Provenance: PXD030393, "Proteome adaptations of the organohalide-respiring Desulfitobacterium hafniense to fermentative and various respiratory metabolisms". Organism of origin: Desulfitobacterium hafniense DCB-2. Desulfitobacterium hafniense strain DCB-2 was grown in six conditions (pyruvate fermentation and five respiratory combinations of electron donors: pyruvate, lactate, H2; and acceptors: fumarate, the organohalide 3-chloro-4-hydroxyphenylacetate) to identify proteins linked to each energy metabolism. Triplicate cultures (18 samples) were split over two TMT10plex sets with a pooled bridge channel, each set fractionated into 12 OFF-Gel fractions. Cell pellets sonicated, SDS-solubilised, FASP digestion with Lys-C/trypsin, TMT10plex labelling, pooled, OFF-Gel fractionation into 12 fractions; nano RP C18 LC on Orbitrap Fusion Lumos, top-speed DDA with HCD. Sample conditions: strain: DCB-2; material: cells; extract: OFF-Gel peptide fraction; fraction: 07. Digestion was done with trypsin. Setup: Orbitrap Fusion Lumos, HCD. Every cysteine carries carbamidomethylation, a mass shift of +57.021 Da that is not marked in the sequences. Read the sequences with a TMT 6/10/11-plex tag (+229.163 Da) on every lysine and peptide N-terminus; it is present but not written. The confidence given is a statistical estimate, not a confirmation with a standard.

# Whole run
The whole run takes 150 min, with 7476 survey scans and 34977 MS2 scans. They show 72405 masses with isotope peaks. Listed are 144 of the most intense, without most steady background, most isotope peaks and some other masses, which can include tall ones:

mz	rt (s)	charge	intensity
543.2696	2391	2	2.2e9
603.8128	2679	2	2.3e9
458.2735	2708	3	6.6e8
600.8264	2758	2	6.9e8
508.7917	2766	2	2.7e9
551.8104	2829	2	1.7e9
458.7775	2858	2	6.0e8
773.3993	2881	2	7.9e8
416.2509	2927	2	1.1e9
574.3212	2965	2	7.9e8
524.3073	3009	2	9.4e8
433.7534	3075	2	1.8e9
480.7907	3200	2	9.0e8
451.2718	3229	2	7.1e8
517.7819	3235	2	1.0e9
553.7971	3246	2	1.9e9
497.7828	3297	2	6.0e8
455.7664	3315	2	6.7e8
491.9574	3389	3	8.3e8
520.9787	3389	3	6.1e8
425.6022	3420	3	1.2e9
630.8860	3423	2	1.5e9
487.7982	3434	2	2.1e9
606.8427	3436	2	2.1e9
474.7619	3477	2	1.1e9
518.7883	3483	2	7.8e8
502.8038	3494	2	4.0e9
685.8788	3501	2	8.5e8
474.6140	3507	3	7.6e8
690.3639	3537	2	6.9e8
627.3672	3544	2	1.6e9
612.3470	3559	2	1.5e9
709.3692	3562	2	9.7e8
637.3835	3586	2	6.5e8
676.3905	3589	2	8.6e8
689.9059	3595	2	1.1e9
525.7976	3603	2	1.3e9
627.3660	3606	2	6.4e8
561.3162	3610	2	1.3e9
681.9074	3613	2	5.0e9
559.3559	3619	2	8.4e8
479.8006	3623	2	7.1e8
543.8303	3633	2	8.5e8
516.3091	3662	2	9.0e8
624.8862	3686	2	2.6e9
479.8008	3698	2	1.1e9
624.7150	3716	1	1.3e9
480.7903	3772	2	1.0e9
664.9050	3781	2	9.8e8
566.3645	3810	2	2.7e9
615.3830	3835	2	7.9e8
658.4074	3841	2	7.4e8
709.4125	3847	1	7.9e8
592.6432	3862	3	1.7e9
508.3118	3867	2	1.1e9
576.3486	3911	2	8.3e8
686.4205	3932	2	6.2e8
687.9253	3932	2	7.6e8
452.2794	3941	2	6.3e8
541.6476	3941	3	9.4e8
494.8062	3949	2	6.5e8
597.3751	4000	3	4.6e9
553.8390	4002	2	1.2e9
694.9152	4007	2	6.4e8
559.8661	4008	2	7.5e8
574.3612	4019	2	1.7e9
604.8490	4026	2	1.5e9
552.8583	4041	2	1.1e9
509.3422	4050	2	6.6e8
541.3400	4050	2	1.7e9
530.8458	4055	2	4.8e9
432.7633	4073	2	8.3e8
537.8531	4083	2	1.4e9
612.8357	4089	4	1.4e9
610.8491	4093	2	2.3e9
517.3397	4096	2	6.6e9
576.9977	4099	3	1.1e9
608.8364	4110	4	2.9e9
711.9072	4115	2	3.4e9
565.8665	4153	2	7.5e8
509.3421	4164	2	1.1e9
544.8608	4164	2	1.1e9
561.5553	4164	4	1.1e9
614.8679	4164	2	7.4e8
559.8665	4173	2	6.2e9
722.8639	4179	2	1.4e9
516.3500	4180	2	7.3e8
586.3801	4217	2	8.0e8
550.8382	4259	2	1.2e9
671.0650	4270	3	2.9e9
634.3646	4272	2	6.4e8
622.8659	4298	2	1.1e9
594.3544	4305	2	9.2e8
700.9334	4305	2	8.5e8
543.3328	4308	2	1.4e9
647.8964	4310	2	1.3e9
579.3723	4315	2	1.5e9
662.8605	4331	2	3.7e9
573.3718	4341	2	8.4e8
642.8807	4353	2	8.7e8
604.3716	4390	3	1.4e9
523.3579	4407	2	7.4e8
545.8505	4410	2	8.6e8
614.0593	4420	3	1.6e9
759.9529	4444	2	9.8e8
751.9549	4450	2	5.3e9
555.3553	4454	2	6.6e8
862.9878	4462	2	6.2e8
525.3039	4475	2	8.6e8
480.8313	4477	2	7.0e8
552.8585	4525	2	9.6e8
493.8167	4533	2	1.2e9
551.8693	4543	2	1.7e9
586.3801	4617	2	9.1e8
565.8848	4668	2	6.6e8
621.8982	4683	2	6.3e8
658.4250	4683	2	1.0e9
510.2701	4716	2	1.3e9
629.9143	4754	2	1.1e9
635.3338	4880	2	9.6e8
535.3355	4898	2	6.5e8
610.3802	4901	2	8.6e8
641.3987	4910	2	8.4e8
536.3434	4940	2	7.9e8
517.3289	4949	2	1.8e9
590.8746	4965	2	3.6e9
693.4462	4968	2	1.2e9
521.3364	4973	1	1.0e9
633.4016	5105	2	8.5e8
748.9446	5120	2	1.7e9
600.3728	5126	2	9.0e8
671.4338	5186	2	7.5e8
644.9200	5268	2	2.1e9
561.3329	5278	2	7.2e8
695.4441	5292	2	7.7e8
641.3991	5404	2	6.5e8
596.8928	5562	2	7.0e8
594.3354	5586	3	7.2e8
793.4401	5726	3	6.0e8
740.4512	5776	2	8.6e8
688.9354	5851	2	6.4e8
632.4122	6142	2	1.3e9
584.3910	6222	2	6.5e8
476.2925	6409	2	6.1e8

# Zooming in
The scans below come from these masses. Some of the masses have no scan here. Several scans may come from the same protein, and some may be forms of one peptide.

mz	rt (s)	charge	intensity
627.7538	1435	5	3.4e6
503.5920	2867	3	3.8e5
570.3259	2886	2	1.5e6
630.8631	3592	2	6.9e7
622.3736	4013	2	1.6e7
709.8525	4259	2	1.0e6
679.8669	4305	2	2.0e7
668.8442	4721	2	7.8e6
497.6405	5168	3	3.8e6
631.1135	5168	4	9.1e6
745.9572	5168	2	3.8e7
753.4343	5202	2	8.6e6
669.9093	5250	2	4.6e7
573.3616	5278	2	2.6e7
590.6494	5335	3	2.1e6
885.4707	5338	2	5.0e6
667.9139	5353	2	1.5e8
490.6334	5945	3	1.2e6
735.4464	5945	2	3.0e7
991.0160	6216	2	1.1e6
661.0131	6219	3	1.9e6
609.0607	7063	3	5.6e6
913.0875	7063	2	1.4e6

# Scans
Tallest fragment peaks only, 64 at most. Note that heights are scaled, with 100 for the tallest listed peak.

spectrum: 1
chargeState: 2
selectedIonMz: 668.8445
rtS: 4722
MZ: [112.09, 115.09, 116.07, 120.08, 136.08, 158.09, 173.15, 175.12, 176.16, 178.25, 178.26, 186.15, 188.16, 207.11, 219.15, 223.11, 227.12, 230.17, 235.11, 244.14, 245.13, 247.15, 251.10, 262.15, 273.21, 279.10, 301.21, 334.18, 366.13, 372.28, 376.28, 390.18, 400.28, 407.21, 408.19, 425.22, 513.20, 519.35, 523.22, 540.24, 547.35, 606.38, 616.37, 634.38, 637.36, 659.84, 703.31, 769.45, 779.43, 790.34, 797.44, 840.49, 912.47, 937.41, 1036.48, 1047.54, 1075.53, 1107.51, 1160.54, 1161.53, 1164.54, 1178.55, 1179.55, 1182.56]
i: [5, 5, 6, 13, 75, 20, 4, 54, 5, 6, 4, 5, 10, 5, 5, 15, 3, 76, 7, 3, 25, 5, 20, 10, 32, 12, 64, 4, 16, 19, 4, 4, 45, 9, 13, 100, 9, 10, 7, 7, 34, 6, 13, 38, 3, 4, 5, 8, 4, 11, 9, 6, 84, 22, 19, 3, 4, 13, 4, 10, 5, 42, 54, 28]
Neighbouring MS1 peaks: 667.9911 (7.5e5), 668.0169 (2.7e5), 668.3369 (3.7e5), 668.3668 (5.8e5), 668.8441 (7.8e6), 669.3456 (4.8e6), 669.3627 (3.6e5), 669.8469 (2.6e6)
Proposed sequence: AVFSYDYSR
How sure: very high
Source protein: Transcriptional regulator, GntR family (Dhaf_2044, B8FRU3)
Fragment annotation: imm R-NH3 (112.09), imm F (120.08), imm Y (136.08), y1-NH3 (158.09), y1 (175.12), int. FS-CO (207.11), int. VF-CO (219.15), int. SY-CO (223.11), intact tag (230.17), int. FS (235.11), y2-H2O (244.14), y2-NH3 (245.13), int. VF (247.15), int. SY (251.10), y2 (262.15), a1 (273.21), int. YD (279.10), b1 (301.21), int. VFS (334.18), int. SYD (366.13), a2 (372.28), b2 (400.28), y3-H2O (407.21), y3-NH3 (408.19), y3 (425.22), int. FSYD (513.20), a3 (519.35), y4-NH3 (523.22), y4 (540.24), b3 (547.35), a4 (606.38), b4-H2O (616.37), b4 (634.38), prec-H2O++ (659.84), y5 (703.31), a5 (769.45), b5-H2O (779.43), y6 (790.34), b5 (797.44), b6 (912.47), y7 (937.41), y8 (1036.48), a7 (1047.54), b7 (1075.53)

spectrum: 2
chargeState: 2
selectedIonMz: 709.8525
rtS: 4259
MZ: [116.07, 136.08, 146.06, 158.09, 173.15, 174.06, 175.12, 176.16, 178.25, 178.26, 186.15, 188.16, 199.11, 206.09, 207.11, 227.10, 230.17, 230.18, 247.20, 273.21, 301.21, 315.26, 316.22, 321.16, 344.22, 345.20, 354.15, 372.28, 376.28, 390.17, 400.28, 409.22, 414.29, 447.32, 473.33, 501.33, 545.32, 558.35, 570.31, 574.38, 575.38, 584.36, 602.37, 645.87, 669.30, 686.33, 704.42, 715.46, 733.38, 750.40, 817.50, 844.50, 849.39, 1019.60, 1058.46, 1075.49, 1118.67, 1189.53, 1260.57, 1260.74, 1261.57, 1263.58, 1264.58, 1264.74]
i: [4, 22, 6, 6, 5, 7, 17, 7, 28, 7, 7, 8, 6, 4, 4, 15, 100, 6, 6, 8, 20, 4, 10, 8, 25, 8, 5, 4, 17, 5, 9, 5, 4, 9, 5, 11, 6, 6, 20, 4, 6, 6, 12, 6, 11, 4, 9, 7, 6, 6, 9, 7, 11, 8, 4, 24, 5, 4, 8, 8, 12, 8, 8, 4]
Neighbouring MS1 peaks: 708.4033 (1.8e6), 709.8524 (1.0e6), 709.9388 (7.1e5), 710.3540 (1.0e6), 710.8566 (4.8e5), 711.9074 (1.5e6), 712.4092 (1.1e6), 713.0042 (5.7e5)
Proposed sequence: NPEYW[Trp->Kynurenin]SAYR
How sure: high
Source protein: Carboxyl-terminal protease (Dhaf_4427, B8FVN0)
Fragment annotation: imm Y (136.08), y1-NH3 (158.09), y1 (175.12), intact tag (230.17), a1 (316.22), y2-NH3 (321.16), b1 (344.22), int. PEY (390.17), y3 (409.22), b3 (570.31), y5-NH3 (669.30), y5 (686.33), b4 (733.38), y6 (849.39), y8-NH3 (1058.46), y8 (1075.49)

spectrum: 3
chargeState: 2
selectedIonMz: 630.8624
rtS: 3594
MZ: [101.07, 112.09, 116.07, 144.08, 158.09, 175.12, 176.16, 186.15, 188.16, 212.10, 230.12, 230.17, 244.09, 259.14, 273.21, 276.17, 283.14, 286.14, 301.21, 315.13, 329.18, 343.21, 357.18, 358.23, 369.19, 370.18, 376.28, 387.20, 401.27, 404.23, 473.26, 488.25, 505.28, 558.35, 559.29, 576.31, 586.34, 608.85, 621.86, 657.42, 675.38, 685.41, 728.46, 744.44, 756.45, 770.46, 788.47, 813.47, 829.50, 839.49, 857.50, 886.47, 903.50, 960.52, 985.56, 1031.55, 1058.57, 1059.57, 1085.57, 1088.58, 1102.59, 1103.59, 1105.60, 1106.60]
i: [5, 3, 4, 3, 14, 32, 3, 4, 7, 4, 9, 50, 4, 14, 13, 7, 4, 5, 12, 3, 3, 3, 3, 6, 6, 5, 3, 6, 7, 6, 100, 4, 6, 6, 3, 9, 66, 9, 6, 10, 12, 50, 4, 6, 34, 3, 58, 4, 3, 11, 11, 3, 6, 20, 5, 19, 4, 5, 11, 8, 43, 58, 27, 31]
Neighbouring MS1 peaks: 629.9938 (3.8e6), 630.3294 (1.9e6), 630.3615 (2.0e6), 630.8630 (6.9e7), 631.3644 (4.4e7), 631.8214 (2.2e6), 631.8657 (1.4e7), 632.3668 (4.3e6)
Proposed sequence: AGDIVATQTR
How sure: very high
Source protein: Transcriptional regulator, GntR family (Dhaf_2044, B8FRU3)
Fragment annotation: imm Q (101.07), imm R-NH3 (112.09), y1-NH3 (158.09), y1 (175.12), int. TQ-H2O (212.10), int. TQ (230.12), intact tag (230.17), y2-NH3 (259.14), a1 (273.21), y2 (276.17), int. GDI (286.14), b1 (301.21), b2 (358.23), y3-NH3 (387.20), y3 (404.23), b3 (473.26), y4-NH3 (488.25), y4 (505.28), a4 (558.35), y5-NH3 (559.29), y5 (576.31), b4 (586.34), prec-H2O++ (621.86), a5 (657.42), y6 (675.38), b5 (685.41), a6 (728.46), b6 (756.45), y7-H2O (770.46), y7 (788.47), a7 (829.50), b7-H2O (839.49), b7 (857.50), y8-NH3 (886.47), y8 (903.50), y9 (960.52), b8 (985.56)

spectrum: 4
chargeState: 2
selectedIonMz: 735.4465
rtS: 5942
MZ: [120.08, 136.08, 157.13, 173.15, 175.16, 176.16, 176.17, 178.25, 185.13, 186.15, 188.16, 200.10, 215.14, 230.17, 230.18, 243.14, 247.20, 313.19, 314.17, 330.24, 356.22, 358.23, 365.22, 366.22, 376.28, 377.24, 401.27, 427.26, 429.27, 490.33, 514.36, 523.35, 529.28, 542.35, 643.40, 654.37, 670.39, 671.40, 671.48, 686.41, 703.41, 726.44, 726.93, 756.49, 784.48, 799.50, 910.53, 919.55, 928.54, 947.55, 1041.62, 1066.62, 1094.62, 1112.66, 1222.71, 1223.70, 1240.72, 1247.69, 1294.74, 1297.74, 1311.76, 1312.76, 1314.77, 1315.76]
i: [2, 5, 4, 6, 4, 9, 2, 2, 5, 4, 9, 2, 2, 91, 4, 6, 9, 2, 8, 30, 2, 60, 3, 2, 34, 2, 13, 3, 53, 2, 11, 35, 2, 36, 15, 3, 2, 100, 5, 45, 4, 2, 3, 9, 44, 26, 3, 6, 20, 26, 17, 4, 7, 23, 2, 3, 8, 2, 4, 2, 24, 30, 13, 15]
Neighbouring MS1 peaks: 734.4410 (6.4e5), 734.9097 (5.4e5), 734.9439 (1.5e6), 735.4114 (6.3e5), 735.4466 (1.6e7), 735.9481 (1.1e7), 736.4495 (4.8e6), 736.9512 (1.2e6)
Proposed sequence: QALEIYFK
How sure: very high
Source protein: NAD-dependent epimerase/dehydratase (Dhaf_4463, B8FVR4)
Fragment annotation: imm F (120.08), imm Y (136.08), int. AL-CO (157.13), int. AL (185.13), int. LE-CO (215.14), intact tag (230.17), int. LE (243.14), int. ALE (314.17), a1 (330.24), int. LEI (356.22), b1 (358.23), y1 (376.28), a2 (401.27), int. ALEI (427.26), b2 (429.27), a3 (514.36), y2 (523.35), b3 (542.35), a4 (643.40), b4-NH3 (654.37), b4 (671.40), y3 (686.41), prec-H2O++ (726.44), prec-NH3++ (726.93), a5 (756.49), b5 (784.48), y4 (799.50), y5-H2O (910.53), a6 (919.55), y5 (928.54), b6 (947.55), y6 (1041.62), a7 (1066.62), b7 (1094.62), y7 (1112.66)

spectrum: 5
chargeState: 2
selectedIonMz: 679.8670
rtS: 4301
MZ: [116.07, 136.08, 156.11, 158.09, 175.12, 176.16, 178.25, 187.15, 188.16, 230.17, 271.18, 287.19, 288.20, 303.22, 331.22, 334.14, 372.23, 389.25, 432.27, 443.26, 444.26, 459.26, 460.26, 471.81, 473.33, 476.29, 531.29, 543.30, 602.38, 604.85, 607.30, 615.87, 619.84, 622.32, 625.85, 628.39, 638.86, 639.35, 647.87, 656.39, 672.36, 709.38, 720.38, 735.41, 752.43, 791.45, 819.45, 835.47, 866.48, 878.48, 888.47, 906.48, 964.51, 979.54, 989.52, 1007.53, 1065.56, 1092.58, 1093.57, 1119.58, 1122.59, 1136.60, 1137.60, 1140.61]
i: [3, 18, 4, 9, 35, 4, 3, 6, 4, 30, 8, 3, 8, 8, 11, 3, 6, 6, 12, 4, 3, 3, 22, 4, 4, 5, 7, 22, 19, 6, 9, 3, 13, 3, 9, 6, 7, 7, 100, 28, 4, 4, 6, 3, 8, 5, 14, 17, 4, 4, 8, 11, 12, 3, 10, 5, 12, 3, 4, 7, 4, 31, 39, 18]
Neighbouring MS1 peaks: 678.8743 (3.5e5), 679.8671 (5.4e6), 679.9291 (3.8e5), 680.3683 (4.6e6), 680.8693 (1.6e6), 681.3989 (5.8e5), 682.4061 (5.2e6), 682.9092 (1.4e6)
Proposed sequence: TEM[Oxidation]IYSTLR
How sure: very high
Source protein: Transcriptional regulator, GntR family (Dhaf_2044, B8FRU3)
Fragment annotation: imm Y (136.08), y1-NH3 (158.09), y1 (175.12), intact tag (230.17), y2-NH3 (271.18), y2 (288.20), a1 (303.22), b1 (331.22), y3-NH3 (372.23), y3 (389.25), a2 (432.27), y4-NH3 (459.26), b2 (460.26), y4 (476.29), b3-CH4SO (543.30), b3 (607.30), y5-NH3 (622.32), y5 (639.35), prec-CH4SO++ (647.87), b4-CH4SO (656.39), b4 (720.38), y6-NH3 (735.41), y6 (752.43), b5-CH4SO (819.45), y7-CH4SO (835.47), b6-CH4SO (906.48), y8-CH4SO (964.51), b7-CH4SO (1007.53)

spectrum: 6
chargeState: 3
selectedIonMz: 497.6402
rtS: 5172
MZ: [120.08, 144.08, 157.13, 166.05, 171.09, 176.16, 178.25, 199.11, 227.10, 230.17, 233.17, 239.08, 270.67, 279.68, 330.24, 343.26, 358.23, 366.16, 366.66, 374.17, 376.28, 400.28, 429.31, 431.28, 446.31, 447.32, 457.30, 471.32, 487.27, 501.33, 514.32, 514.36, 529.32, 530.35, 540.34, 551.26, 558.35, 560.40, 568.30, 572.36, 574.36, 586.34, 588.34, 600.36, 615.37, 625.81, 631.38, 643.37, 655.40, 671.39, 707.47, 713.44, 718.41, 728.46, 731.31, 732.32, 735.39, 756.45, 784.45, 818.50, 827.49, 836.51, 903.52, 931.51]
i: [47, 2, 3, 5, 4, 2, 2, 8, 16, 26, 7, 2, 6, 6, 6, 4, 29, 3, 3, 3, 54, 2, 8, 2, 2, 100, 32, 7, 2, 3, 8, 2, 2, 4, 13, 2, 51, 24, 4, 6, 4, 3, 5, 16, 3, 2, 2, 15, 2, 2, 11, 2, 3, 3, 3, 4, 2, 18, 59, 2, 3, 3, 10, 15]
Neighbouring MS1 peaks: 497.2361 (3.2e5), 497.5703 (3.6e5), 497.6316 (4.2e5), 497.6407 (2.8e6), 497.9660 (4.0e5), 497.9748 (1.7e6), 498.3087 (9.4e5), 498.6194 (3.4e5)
Proposed sequence: QVTPEFIAK
How sure: very high
Source protein: Transcriptional regulator, GntR family (Dhaf_2044, B8FRU3)
Fragment annotation: imm F (120.08), int. TP (199.11), int. PE (227.10), intact tag (230.17), a1 (330.24), b1 (358.23), int. PEF (374.17), y1 (376.28), a2 (429.31), y2 (447.32), b2 (457.30), a3 (530.35), b3-H2O (540.34), b3 (558.35), y3 (560.40), b4 (655.40), y4 (707.47), a5 (756.45), b5 (784.45), y5-H2O (818.50), y5 (836.51), a6 (903.52), b6 (931.51)

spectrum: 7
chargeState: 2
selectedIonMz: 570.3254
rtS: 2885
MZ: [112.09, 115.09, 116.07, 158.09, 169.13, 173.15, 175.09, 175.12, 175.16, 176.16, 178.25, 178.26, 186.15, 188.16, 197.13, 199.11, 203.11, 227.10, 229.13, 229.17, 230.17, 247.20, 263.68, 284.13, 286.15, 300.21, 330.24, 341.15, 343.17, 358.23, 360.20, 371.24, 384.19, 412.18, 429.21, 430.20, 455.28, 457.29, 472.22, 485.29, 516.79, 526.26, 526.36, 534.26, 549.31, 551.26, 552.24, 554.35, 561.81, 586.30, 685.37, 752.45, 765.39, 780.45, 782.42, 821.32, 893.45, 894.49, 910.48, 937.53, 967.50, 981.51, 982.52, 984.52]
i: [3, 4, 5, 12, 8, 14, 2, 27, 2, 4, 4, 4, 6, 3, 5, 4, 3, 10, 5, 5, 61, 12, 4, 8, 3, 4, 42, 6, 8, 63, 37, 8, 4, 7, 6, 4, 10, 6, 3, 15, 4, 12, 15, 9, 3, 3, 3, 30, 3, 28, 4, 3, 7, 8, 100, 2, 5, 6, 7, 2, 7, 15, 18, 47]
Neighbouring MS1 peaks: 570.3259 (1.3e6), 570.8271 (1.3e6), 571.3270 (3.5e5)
Proposed sequence: QPVPEGGAR
How sure: very high
Source protein: Methyltransferase type 11 (Dhaf_1914, B8FR39)
Fragment annotation: imm R-NH3 (112.09), y1-NH3 (158.09), int. PV-CO (169.13), y1 (175.12), int. PV (197.13), int. PE-CO (199.11), int. PE (227.10), y2-NH3 (229.13), intact tag (230.17), int. PEG (284.13), y3-NH3 (286.15), a1 (330.24), int. PEGG (341.15), y4-NH3 (343.17), b1 (358.23), y4 (360.20), int. PEGGA (412.18), b2 (455.28), y5-NH3 (472.22), a3 (526.36), b3 (554.35), prec-NH3++ (561.81), y6 (586.30), y7 (685.37), a5 (752.45), y8-NH3 (765.39), b5 (780.45), y8 (782.42), b7 (894.49)

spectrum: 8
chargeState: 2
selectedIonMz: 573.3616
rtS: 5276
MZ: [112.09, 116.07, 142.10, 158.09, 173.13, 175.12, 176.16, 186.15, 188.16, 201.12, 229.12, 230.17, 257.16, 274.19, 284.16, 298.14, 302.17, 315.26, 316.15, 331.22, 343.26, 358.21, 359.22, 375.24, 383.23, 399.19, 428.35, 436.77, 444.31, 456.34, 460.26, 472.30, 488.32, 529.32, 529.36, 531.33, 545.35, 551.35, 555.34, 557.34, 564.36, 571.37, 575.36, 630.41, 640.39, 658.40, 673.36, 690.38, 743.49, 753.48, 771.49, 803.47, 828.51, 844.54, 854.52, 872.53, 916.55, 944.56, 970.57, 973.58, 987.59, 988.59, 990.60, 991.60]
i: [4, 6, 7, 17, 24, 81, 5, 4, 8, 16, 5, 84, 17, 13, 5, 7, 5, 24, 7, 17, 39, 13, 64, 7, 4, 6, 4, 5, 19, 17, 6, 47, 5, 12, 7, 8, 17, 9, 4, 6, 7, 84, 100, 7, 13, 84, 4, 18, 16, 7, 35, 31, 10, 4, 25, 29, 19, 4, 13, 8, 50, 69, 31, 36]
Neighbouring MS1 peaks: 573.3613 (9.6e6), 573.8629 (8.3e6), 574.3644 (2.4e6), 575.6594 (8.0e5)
Proposed sequence: LIDSITVR
How sure: very high
Source protein: Transcriptional regulator, GntR family (Dhaf_2044, B8FRU3)
Fragment annotation: imm R-NH3 (112.09), y1-NH3 (158.09), int. SI-CO (173.13), y1 (175.12), int. SI (201.12), int. ID (229.12), intact tag (230.17), y2-NH3 (257.16), y2 (274.19), int. SIT-H2O (284.16), int. IDS-H2O (298.14), int. SIT (302.17), a1 (315.26), int. IDS (316.15), b1 (343.26), y3-NH3 (358.21), y3 (375.24), a2 (428.35), b2 (456.34), y4 (488.32), y5-H2O (557.34), prec-H2O++ (564.36), b3 (571.37), y5 (575.36), a4 (630.41), b4-H2O (640.39), b4 (658.40), y6-NH3 (673.36), y6 (690.38), a5 (743.49), b5-H2O (753.48), b5 (771.49), y7 (803.47), a6 (844.54), b6-H2O (854.52), b6 (872.53)

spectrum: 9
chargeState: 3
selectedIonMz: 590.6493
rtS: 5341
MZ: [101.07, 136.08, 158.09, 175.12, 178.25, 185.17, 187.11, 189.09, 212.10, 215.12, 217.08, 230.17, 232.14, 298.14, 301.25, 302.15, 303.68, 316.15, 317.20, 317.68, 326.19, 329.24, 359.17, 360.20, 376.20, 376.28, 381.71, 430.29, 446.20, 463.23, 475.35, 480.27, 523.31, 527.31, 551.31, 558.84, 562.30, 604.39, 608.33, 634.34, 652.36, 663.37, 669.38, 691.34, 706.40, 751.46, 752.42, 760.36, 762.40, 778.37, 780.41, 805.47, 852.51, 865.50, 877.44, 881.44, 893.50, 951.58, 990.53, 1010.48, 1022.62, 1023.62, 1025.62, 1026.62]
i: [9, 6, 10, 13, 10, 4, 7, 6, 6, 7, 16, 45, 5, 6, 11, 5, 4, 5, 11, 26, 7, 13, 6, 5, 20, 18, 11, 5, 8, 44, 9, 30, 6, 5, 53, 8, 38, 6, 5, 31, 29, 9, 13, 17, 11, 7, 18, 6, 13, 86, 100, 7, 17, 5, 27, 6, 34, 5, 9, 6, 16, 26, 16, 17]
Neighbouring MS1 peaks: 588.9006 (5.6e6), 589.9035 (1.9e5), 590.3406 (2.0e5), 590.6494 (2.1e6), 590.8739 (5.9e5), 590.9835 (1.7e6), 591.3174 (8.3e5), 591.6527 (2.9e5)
Proposed sequence: SYATQLVSEVSGSGR
How sure: very high
Source protein: DNA topoisomerase 3 (topB, B8FZ29)
Fragment annotation: imm Q (101.07), imm Y (136.08), y1-NH3 (158.09), y1 (175.12), int. VS (187.11), int. SE-CO (189.09), y2-NH3 (215.12), int. SE (217.08), intact tag (230.17), y2 (232.14), int. VSE-H2O (298.14), y3-NH3 (302.15), int. VSE (316.15), b1 (317.20), y4-NH3 (359.17), y4 (376.20), y5-NH3 (446.20), y5 (463.23), b2 (480.27), a3 (523.31), b3 (551.31), y6 (562.30), b4-H2O (634.34), b4 (652.36), y7 (691.34), a5 (752.42), y8-H2O (760.36), b5-H2O (762.40), y8 (778.37), b5 (780.41), a6 (865.50), y9 (877.44), b6 (893.50), y10 (990.53)

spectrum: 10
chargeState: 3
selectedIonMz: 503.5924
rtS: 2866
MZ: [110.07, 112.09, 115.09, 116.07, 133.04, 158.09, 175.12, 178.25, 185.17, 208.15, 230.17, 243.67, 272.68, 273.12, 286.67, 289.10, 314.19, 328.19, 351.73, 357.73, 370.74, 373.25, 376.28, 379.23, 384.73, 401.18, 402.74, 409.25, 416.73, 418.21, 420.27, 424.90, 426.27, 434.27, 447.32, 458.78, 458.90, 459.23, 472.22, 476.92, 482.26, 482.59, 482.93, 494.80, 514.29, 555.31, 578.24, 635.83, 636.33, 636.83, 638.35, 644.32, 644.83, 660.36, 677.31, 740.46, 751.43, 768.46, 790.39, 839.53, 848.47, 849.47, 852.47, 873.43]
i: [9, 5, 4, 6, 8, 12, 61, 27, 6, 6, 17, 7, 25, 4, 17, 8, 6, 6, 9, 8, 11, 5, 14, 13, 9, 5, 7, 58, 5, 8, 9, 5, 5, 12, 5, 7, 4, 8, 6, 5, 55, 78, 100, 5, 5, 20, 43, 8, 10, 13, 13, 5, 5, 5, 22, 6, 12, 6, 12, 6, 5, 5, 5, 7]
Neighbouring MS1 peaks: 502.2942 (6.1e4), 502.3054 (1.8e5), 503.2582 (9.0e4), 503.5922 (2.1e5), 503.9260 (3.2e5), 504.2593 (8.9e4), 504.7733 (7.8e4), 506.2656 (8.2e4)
Proposed sequence: RGEM[Oxidation]LVCQDR
How sure: very high
Source protein: DNA topoisomerase 3 (topB, B8FZ29)
Fragment annotation: imm R-NH3 (112.09), imm C(cam) (133.04), y1-NH3 (158.09), y1 (175.12), intact tag (230.17), y2-NH3 (273.12), b3++ (286.67), y3-NH3 (401.18), b5++ (416.73), y3 (418.21), b2-NH3 (426.27), prec-CH4SO+++ (482.26), prec-CH4SO+++ isotope (482.59), prec-CH4SO+++ 2nd isotope (482.93), b3-NH3 (555.31), y4 (578.24), y5 (677.31), b5-CH4SO (768.46), y6 (790.39), y7-CH4SO (873.43)

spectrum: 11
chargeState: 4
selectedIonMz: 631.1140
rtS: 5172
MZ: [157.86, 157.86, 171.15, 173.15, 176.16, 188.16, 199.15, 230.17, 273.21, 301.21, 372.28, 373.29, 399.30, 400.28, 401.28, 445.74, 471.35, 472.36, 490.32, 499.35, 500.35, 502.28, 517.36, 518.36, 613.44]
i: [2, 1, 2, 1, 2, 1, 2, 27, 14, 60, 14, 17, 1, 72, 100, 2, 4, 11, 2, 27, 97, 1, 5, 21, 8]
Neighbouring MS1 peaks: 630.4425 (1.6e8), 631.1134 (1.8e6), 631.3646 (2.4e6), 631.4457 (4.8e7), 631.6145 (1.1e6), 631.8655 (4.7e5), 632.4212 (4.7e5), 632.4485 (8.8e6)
Proposed sequence: VTDHHAIIPTEQTVFLNK
How sure: low
Source protein: DNA topoisomerase 3 (topB, B8FZ29), if the peptide is right
Fragment annotation: intact tag (230.17), b6++ (445.74), y2 (490.32), b7++ (502.28)

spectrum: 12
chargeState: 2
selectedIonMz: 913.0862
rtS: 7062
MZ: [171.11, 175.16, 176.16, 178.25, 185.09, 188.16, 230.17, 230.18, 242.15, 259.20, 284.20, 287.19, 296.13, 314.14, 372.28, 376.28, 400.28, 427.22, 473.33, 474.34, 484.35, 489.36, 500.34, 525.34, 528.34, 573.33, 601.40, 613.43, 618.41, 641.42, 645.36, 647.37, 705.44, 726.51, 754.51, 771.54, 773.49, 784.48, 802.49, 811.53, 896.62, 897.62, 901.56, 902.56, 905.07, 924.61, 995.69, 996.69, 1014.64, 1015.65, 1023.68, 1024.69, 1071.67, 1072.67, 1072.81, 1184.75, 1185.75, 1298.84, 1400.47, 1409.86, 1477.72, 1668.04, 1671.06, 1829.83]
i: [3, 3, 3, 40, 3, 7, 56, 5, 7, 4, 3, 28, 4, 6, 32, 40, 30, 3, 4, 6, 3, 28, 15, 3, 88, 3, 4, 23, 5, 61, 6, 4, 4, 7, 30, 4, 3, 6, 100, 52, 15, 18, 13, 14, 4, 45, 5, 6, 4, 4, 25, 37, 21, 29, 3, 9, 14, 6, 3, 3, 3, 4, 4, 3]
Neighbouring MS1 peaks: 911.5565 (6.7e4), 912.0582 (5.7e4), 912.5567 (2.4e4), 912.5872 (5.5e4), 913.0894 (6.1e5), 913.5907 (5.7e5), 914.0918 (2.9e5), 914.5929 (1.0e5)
Proposed sequence: GIQLIGLVPSELK
How sure: very high
Source protein: DNA topoisomerase 3 (topB, B8FZ29)
Fragment annotation: int. IG (171.11), int. PS (185.09), intact tag (230.17), int. IQ (242.15), a1 (259.20), int. LIG (284.20), b1 (287.19), int. PSE-H2O (296.13), int. PSE (314.14), a2 (372.28), y1 (376.28), b2 (400.28), int. PSEL (427.22), y2 (489.36), a3 (500.34), b3 (528.34), a4 (613.43), y3 (618.41), b4 (641.42), y4 (705.44), a5 (726.51), b5 (754.51), y5-H2O (784.48), y5 (802.49), b6 (811.53), a7 (896.62), y6 (901.56), y6 isotope (902.56), b7 (924.61), a8 (995.69), y7 (1014.64), y7 isotope (1015.65), b8 (1023.68), y8 (1071.67), y9 (1184.75), y9 isotope (1185.75)

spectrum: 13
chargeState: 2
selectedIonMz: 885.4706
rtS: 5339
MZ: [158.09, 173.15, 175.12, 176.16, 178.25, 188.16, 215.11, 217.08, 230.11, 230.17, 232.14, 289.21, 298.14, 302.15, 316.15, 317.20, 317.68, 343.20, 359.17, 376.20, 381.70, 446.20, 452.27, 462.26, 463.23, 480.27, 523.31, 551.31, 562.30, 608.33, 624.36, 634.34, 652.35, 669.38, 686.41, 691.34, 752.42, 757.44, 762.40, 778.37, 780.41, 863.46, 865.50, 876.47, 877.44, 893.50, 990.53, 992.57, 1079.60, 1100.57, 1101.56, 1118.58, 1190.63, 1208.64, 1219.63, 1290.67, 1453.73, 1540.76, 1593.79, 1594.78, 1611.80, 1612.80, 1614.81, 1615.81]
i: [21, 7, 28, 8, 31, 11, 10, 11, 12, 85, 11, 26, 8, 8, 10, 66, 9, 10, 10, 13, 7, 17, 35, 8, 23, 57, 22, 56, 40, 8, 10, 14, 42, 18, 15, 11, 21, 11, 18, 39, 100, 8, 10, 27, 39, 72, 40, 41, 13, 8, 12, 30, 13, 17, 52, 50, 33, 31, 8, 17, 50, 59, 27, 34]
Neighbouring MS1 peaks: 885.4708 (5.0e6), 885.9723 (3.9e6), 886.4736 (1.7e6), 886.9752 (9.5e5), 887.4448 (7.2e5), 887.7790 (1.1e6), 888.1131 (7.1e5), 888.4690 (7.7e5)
The same neutral mass as scan 9, in a different charge state and at about the same time. Recurring here: scan 9's y2, y4, y5, y6, y7, y8, y9 and y10.
Proposed sequence: SYATQLVSEVSGSGR
How sure: very high
Source protein: DNA topoisomerase 3 (topB, B8FZ29)
Fragment annotation: y1-NH3 (158.09), y1 (175.12), y2-NH3 (215.11), int. SE (217.08), int. TQ (230.11), intact tag (230.17), y2 (232.14), a1 (289.21), int. VSE-H2O (298.14), y3-NH3 (302.15), int. VSE (316.15), b1 (317.20), int. TQL (343.20), y4-NH3 (359.17), y4 (376.20), y5-NH3 (446.20), a2 (452.27), b2-H2O (462.26), y5 (463.23), b2 (480.27), a3 (523.31), b3 (551.31), y6 (562.30), a4 (624.36), b4-H2O (634.34), b4 (652.35), y7 (691.34), a5 (752.42), b5-H2O (762.40), y8 (778.37), b5 (780.41), a6 (865.50), prec-H2O++ (876.47), y9 (877.44), b6 (893.50), y10 (990.53), b7 (992.57), b8 (1079.60), y11-H2O (1100.57), y11-NH3 (1101.56), y11 (1118.58), b9-H2O (1190.63), b9 (1208.64), y12 (1219.63), y13 (1290.67), y14 (1453.73)

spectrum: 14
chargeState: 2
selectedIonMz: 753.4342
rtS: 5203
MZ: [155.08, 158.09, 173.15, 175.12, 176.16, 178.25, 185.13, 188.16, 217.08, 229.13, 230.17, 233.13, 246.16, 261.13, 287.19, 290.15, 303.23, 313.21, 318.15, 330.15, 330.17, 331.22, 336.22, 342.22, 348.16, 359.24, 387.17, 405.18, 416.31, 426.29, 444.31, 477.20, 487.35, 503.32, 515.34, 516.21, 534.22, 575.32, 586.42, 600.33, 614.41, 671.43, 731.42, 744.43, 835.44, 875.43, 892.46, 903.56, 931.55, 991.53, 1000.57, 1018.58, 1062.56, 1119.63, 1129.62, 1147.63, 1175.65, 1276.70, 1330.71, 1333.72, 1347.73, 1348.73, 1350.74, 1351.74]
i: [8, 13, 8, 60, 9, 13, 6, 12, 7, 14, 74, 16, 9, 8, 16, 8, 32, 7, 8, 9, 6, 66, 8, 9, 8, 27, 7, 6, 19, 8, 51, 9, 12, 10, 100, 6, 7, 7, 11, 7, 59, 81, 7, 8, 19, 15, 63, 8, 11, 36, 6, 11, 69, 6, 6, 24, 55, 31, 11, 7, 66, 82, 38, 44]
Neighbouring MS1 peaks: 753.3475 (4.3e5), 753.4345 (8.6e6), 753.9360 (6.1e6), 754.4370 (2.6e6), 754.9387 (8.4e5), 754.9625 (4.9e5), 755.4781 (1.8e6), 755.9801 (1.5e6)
Proposed sequence: TIAVGPYSELAR
How sure: very high
Source protein: DNA topoisomerase 3 (topB, B8FZ29)
Fragment annotation: int. GP (155.08), y1-NH3 (158.09), y1 (175.12), int. IA (185.13), int. SE (217.08), y2-NH3 (229.13), intact tag (230.17), int. PY-CO (233.13), y2 (246.16), int. PY (261.13), a1 (303.23), int. GPY (318.15), int. PYS-H2O (330.15), int. SEL (330.17), b1 (331.22), y3-NH3 (342.22), int. PYS (348.16), y3 (359.24), int. GPYS (405.18), a2 (416.31), b2-H2O (426.29), b2 (444.31), int. PYSE (477.20), a3 (487.35), b3 (515.34), y5 (575.32), a4 (586.42), b4 (614.41), b5 (671.43), prec-H2O++ (744.43), y7 (835.44), y8-NH3 (875.43), y8 (892.46), a7 (903.56), b7 (931.55), y9 (991.53), b8-H2O (1000.57), b8 (1018.58), y10 (1062.56), a9 (1119.63), b9-H2O (1129.62), b9 (1147.63), y11 (1175.65)

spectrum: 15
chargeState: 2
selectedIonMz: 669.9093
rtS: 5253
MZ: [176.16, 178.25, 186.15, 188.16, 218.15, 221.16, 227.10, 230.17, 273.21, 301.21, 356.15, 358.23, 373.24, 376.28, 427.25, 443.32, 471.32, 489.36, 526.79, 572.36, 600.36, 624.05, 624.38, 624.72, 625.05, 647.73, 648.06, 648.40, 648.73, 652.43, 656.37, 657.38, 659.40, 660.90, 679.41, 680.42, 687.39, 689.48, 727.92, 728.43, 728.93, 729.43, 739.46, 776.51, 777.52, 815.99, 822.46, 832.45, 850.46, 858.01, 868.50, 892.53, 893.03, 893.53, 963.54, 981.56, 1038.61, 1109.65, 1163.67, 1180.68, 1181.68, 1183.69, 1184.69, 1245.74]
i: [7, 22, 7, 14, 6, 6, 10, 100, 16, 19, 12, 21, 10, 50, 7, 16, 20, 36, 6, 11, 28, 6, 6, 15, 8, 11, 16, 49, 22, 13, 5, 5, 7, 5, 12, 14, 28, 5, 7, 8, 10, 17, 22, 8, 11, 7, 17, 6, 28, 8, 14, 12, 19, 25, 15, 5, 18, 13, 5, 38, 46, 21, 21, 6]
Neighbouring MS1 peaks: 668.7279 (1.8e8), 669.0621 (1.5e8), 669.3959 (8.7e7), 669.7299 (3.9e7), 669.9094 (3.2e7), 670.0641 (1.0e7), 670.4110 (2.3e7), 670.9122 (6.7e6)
Proposed sequence: AGLESYLK
How sure: very high
Source protein: Transcriptional regulator, GntR family (Dhaf_2044, B8FRU3)
Fragment annotation: intact tag (230.17), a1 (273.21), b1 (301.21), b2 (358.23), y1 (376.28), a3 (443.32), b3 (471.32), y2 (489.36), a4 (572.36), b4 (600.36), y3 (652.43), a5 (659.40), prec-H2O++ (660.90), b5 (687.39), y4 (739.46), a6 (822.46), b6-H2O (832.45), b6 (850.46), y5 (868.50), b7 (963.54), y7 (1038.61)

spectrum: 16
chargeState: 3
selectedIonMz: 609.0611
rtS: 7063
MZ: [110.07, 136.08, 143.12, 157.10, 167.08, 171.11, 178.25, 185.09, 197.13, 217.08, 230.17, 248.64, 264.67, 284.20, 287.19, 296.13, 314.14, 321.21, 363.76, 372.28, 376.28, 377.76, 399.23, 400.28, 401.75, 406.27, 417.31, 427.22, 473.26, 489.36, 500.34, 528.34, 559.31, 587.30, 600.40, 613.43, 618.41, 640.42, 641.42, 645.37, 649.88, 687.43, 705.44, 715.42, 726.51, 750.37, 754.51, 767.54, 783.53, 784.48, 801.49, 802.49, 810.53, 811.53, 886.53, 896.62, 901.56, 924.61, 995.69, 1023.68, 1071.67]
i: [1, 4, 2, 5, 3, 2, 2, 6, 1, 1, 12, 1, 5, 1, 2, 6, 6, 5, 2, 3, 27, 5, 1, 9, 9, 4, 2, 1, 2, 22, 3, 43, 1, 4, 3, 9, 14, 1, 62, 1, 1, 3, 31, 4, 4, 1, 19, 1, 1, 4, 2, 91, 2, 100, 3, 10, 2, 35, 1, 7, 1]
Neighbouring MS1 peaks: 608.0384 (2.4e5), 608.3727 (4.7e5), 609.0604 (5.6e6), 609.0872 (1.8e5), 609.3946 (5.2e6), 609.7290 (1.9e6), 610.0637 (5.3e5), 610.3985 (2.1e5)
Same neutral mass as scan 12, in a different charge state and at about the same time. The peaks in common include that scan's b8, y1, y2, y3, y4, y5, y6 and y8.
Proposed sequence: GIQLIGLVPSELK
How sure: very high
Source protein: DNA topoisomerase 3 (topB, B8FZ29)
Fragment annotation: int. IG-CO (143.12), int. PS-CO (157.10), int. PS-H2O (167.08), int. IG (171.11), int. PS (185.09), int. VP (197.13), int. SE (217.08), intact tag (230.17), int. LIG (284.20), b1 (287.19), int. PSE-H2O (296.13), int. PSE (314.14), a2 (372.28), y1 (376.28), b2 (400.28), y5++ (401.75), int. PSEL (427.22), y2 (489.36), a3 (500.34), b3 (528.34), y3-H2O (600.40), a4 (613.43), y3 (618.41), y10-H2O++ (640.42), b4 (641.42), y4-H2O (687.43), y4 (705.44), a5 (726.51), b5 (754.51), a6 (783.53), y5-H2O (784.48), y5 (802.49), b6 (811.53), a7 (896.62), y6 (901.56), b7 (924.61), a8 (995.69), b8 (1023.68), y8 (1071.67)

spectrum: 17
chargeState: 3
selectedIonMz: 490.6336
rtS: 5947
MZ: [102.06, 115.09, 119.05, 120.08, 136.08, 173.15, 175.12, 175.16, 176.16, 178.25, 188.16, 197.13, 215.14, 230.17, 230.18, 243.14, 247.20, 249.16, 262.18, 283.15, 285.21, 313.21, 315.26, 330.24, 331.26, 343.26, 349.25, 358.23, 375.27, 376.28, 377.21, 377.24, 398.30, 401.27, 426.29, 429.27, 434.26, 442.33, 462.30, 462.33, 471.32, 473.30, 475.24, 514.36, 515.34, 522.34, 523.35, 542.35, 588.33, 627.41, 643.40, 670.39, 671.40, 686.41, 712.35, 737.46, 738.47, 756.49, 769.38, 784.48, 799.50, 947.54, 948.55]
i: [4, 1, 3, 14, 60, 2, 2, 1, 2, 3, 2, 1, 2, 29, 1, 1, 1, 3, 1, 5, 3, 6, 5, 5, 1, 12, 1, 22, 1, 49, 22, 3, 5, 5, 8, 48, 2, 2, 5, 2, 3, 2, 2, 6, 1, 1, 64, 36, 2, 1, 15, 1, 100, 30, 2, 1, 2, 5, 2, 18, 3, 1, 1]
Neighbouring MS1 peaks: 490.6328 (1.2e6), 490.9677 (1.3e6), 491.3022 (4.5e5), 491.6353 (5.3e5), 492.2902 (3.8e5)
Same neutral mass as scan 4, at another charge and at about the same time. Shared peaks include that scan's b3, b4, b5, b6, y1, y2, y3 and y4.
Proposed sequence: QALEIYFK
How sure: very high
Source protein: NAD-dependent epimerase/dehydratase (Dhaf_4463, B8FVR4)
Fragment annotation: imm E (102.06), imm F (120.08), imm Y (136.08), int. LE-CO (215.14), intact tag (230.17), int. LE (243.14), y2++ (262.18), a1 (330.24), b1 (358.23), y1 (376.28), a2 (401.27), b2 (429.27), a3 (514.36), y2 (523.35), b3 (542.35), a4 (643.40), b4 (671.40), y3 (686.41), a5 (756.49), b5 (784.48), y4 (799.50), b6 (947.54), b6 isotope (948.55)

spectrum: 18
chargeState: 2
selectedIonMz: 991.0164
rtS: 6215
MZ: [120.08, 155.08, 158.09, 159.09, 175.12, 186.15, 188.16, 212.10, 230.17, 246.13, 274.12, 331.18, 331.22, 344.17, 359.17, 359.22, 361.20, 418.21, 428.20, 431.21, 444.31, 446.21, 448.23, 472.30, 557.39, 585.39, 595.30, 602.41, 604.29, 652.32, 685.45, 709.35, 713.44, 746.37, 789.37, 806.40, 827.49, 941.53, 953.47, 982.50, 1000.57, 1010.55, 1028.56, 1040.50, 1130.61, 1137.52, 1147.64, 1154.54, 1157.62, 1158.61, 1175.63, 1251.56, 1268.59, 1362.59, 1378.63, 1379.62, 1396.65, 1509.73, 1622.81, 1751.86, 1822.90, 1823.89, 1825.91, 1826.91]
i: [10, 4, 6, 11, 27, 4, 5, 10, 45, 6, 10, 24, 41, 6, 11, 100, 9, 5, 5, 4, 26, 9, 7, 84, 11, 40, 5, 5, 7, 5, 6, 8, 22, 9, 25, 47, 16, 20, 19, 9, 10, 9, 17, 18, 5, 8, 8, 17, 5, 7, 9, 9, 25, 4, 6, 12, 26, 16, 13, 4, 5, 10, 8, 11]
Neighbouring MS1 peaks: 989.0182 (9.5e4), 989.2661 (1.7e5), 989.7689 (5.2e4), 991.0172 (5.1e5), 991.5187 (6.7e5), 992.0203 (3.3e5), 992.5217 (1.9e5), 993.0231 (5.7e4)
Proposed sequence: ELIQNNSFPGGFSWR
How sure: very high
Source protein: Carboxyl-terminal protease (Dhaf_4427, B8FVN0)
Fragment annotation: imm F (120.08), int. PG (155.08), y1-NH3 (158.09), imm W (159.09), y1 (175.12), int. PGG (212.10), intact tag (230.17), int. SW-CO (246.13), int. SW (274.12), a1 (331.22), y2-NH3 (344.17), int. FPGG (359.17), b1 (359.22), y2 (361.20), y3-NH3 (431.21), a2 (444.31), int. NSFP (446.21), y3 (448.23), b2 (472.30), a3 (557.39), b3 (585.39), y4 (595.30), y5 (652.32), a4 (685.45), y6 (709.35), b4 (713.44), y13-H2O++ (746.37), y7-NH3 (789.37), y7 (806.40), b5 (827.49), b6 (941.53), y8 (953.47), prec-NH3++ (982.50), a7 (1000.57), b7-H2O (1010.55), b7 (1028.56), y9 (1040.50), y10-NH3 (1137.52), a8 (1147.64), y10 (1154.54), b8-H2O (1157.62), b8-NH3 (1158.61), b8 (1175.63), y11-NH3 (1251.56), y11 (1268.59), y12-H2O (1378.63), y12-NH3 (1379.62), y12 (1396.65), y13 (1509.73), y14 (1622.81)

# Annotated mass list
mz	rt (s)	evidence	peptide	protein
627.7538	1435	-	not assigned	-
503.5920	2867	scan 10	RGEM[Oxidation]LVCQDR	topB
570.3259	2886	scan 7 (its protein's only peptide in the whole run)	QPVPEGGAR	Methyltransferase type 11 (B8FR39) (rests on one peptide)
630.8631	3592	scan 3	AGDIVATQTR	Transcriptional regulator, GntR family (B8FRU3)
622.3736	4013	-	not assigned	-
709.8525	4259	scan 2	NPEYW[Trp->Kynurenin]SAYR	Carboxyl-terminal protease (B8FVN0)
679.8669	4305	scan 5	TEM[Oxidation]IYSTLR	Transcriptional regulator, GntR family (B8FRU3)
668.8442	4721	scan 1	AVFSYDYSR	Transcriptional regulator, GntR family (B8FRU3)
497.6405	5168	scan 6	QVTPEFIAK	Transcriptional regulator, GntR family (B8FRU3)
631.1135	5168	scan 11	VTDHHAIIPTEQTVFLNK (uncertain)	topB, if the peptide is right
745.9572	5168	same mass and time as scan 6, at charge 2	QVTPEFIAK	Transcriptional regulator, GntR family (B8FRU3)
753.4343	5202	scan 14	TIAVGPYSELAR	topB
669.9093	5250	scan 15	AGLESYLK	Transcriptional regulator, GntR family (B8FRU3)
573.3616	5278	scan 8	LIDSITVR	Transcriptional regulator, GntR family (B8FRU3)
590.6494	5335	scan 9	SYATQLVSEVSGSGR	topB
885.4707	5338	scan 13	SYATQLVSEVSGSGR	topB
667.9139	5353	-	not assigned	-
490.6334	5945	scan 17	QALEIYFK	NAD-dependent epimerase/dehydratase (B8FVR4)
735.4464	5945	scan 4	QALEIYFK	NAD-dependent epimerase/dehydratase (B8FVR4)
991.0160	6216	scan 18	ELIQNNSFPGGFSWR	Carboxyl-terminal protease (B8FVN0)
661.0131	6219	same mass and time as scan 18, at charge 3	ELIQNNSFPGGFSWR	Carboxyl-terminal protease (B8FVN0)
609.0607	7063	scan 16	GIQLIGLVPSELK	topB
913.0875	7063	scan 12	GIQLIGLVPSELK	topB

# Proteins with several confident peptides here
- Scans 1, 3, 5, 6, 8 and 15: 6 peptides of Transcriptional regulator, GntR family (Dhaf_2044, B8FRU3). These scans cover residues 14-22, 104-112, 155-162, 168-176 and 199-216 of its 221 residues.
- Scans 2 and 18: 2 peptides of Carboxyl-terminal protease (Dhaf_4427, B8FVN0). These scans cover residues 407-430 of its 554 residues.
- Scans 9, 10, 12, 13, 14 and 16: 4 peptides of DNA topoisomerase 3 (topB, B8FZ29). These scans cover residues 332-343, 544-556, 587-601 and 627-636 of its 729 residues. Scan 11 may belong here too.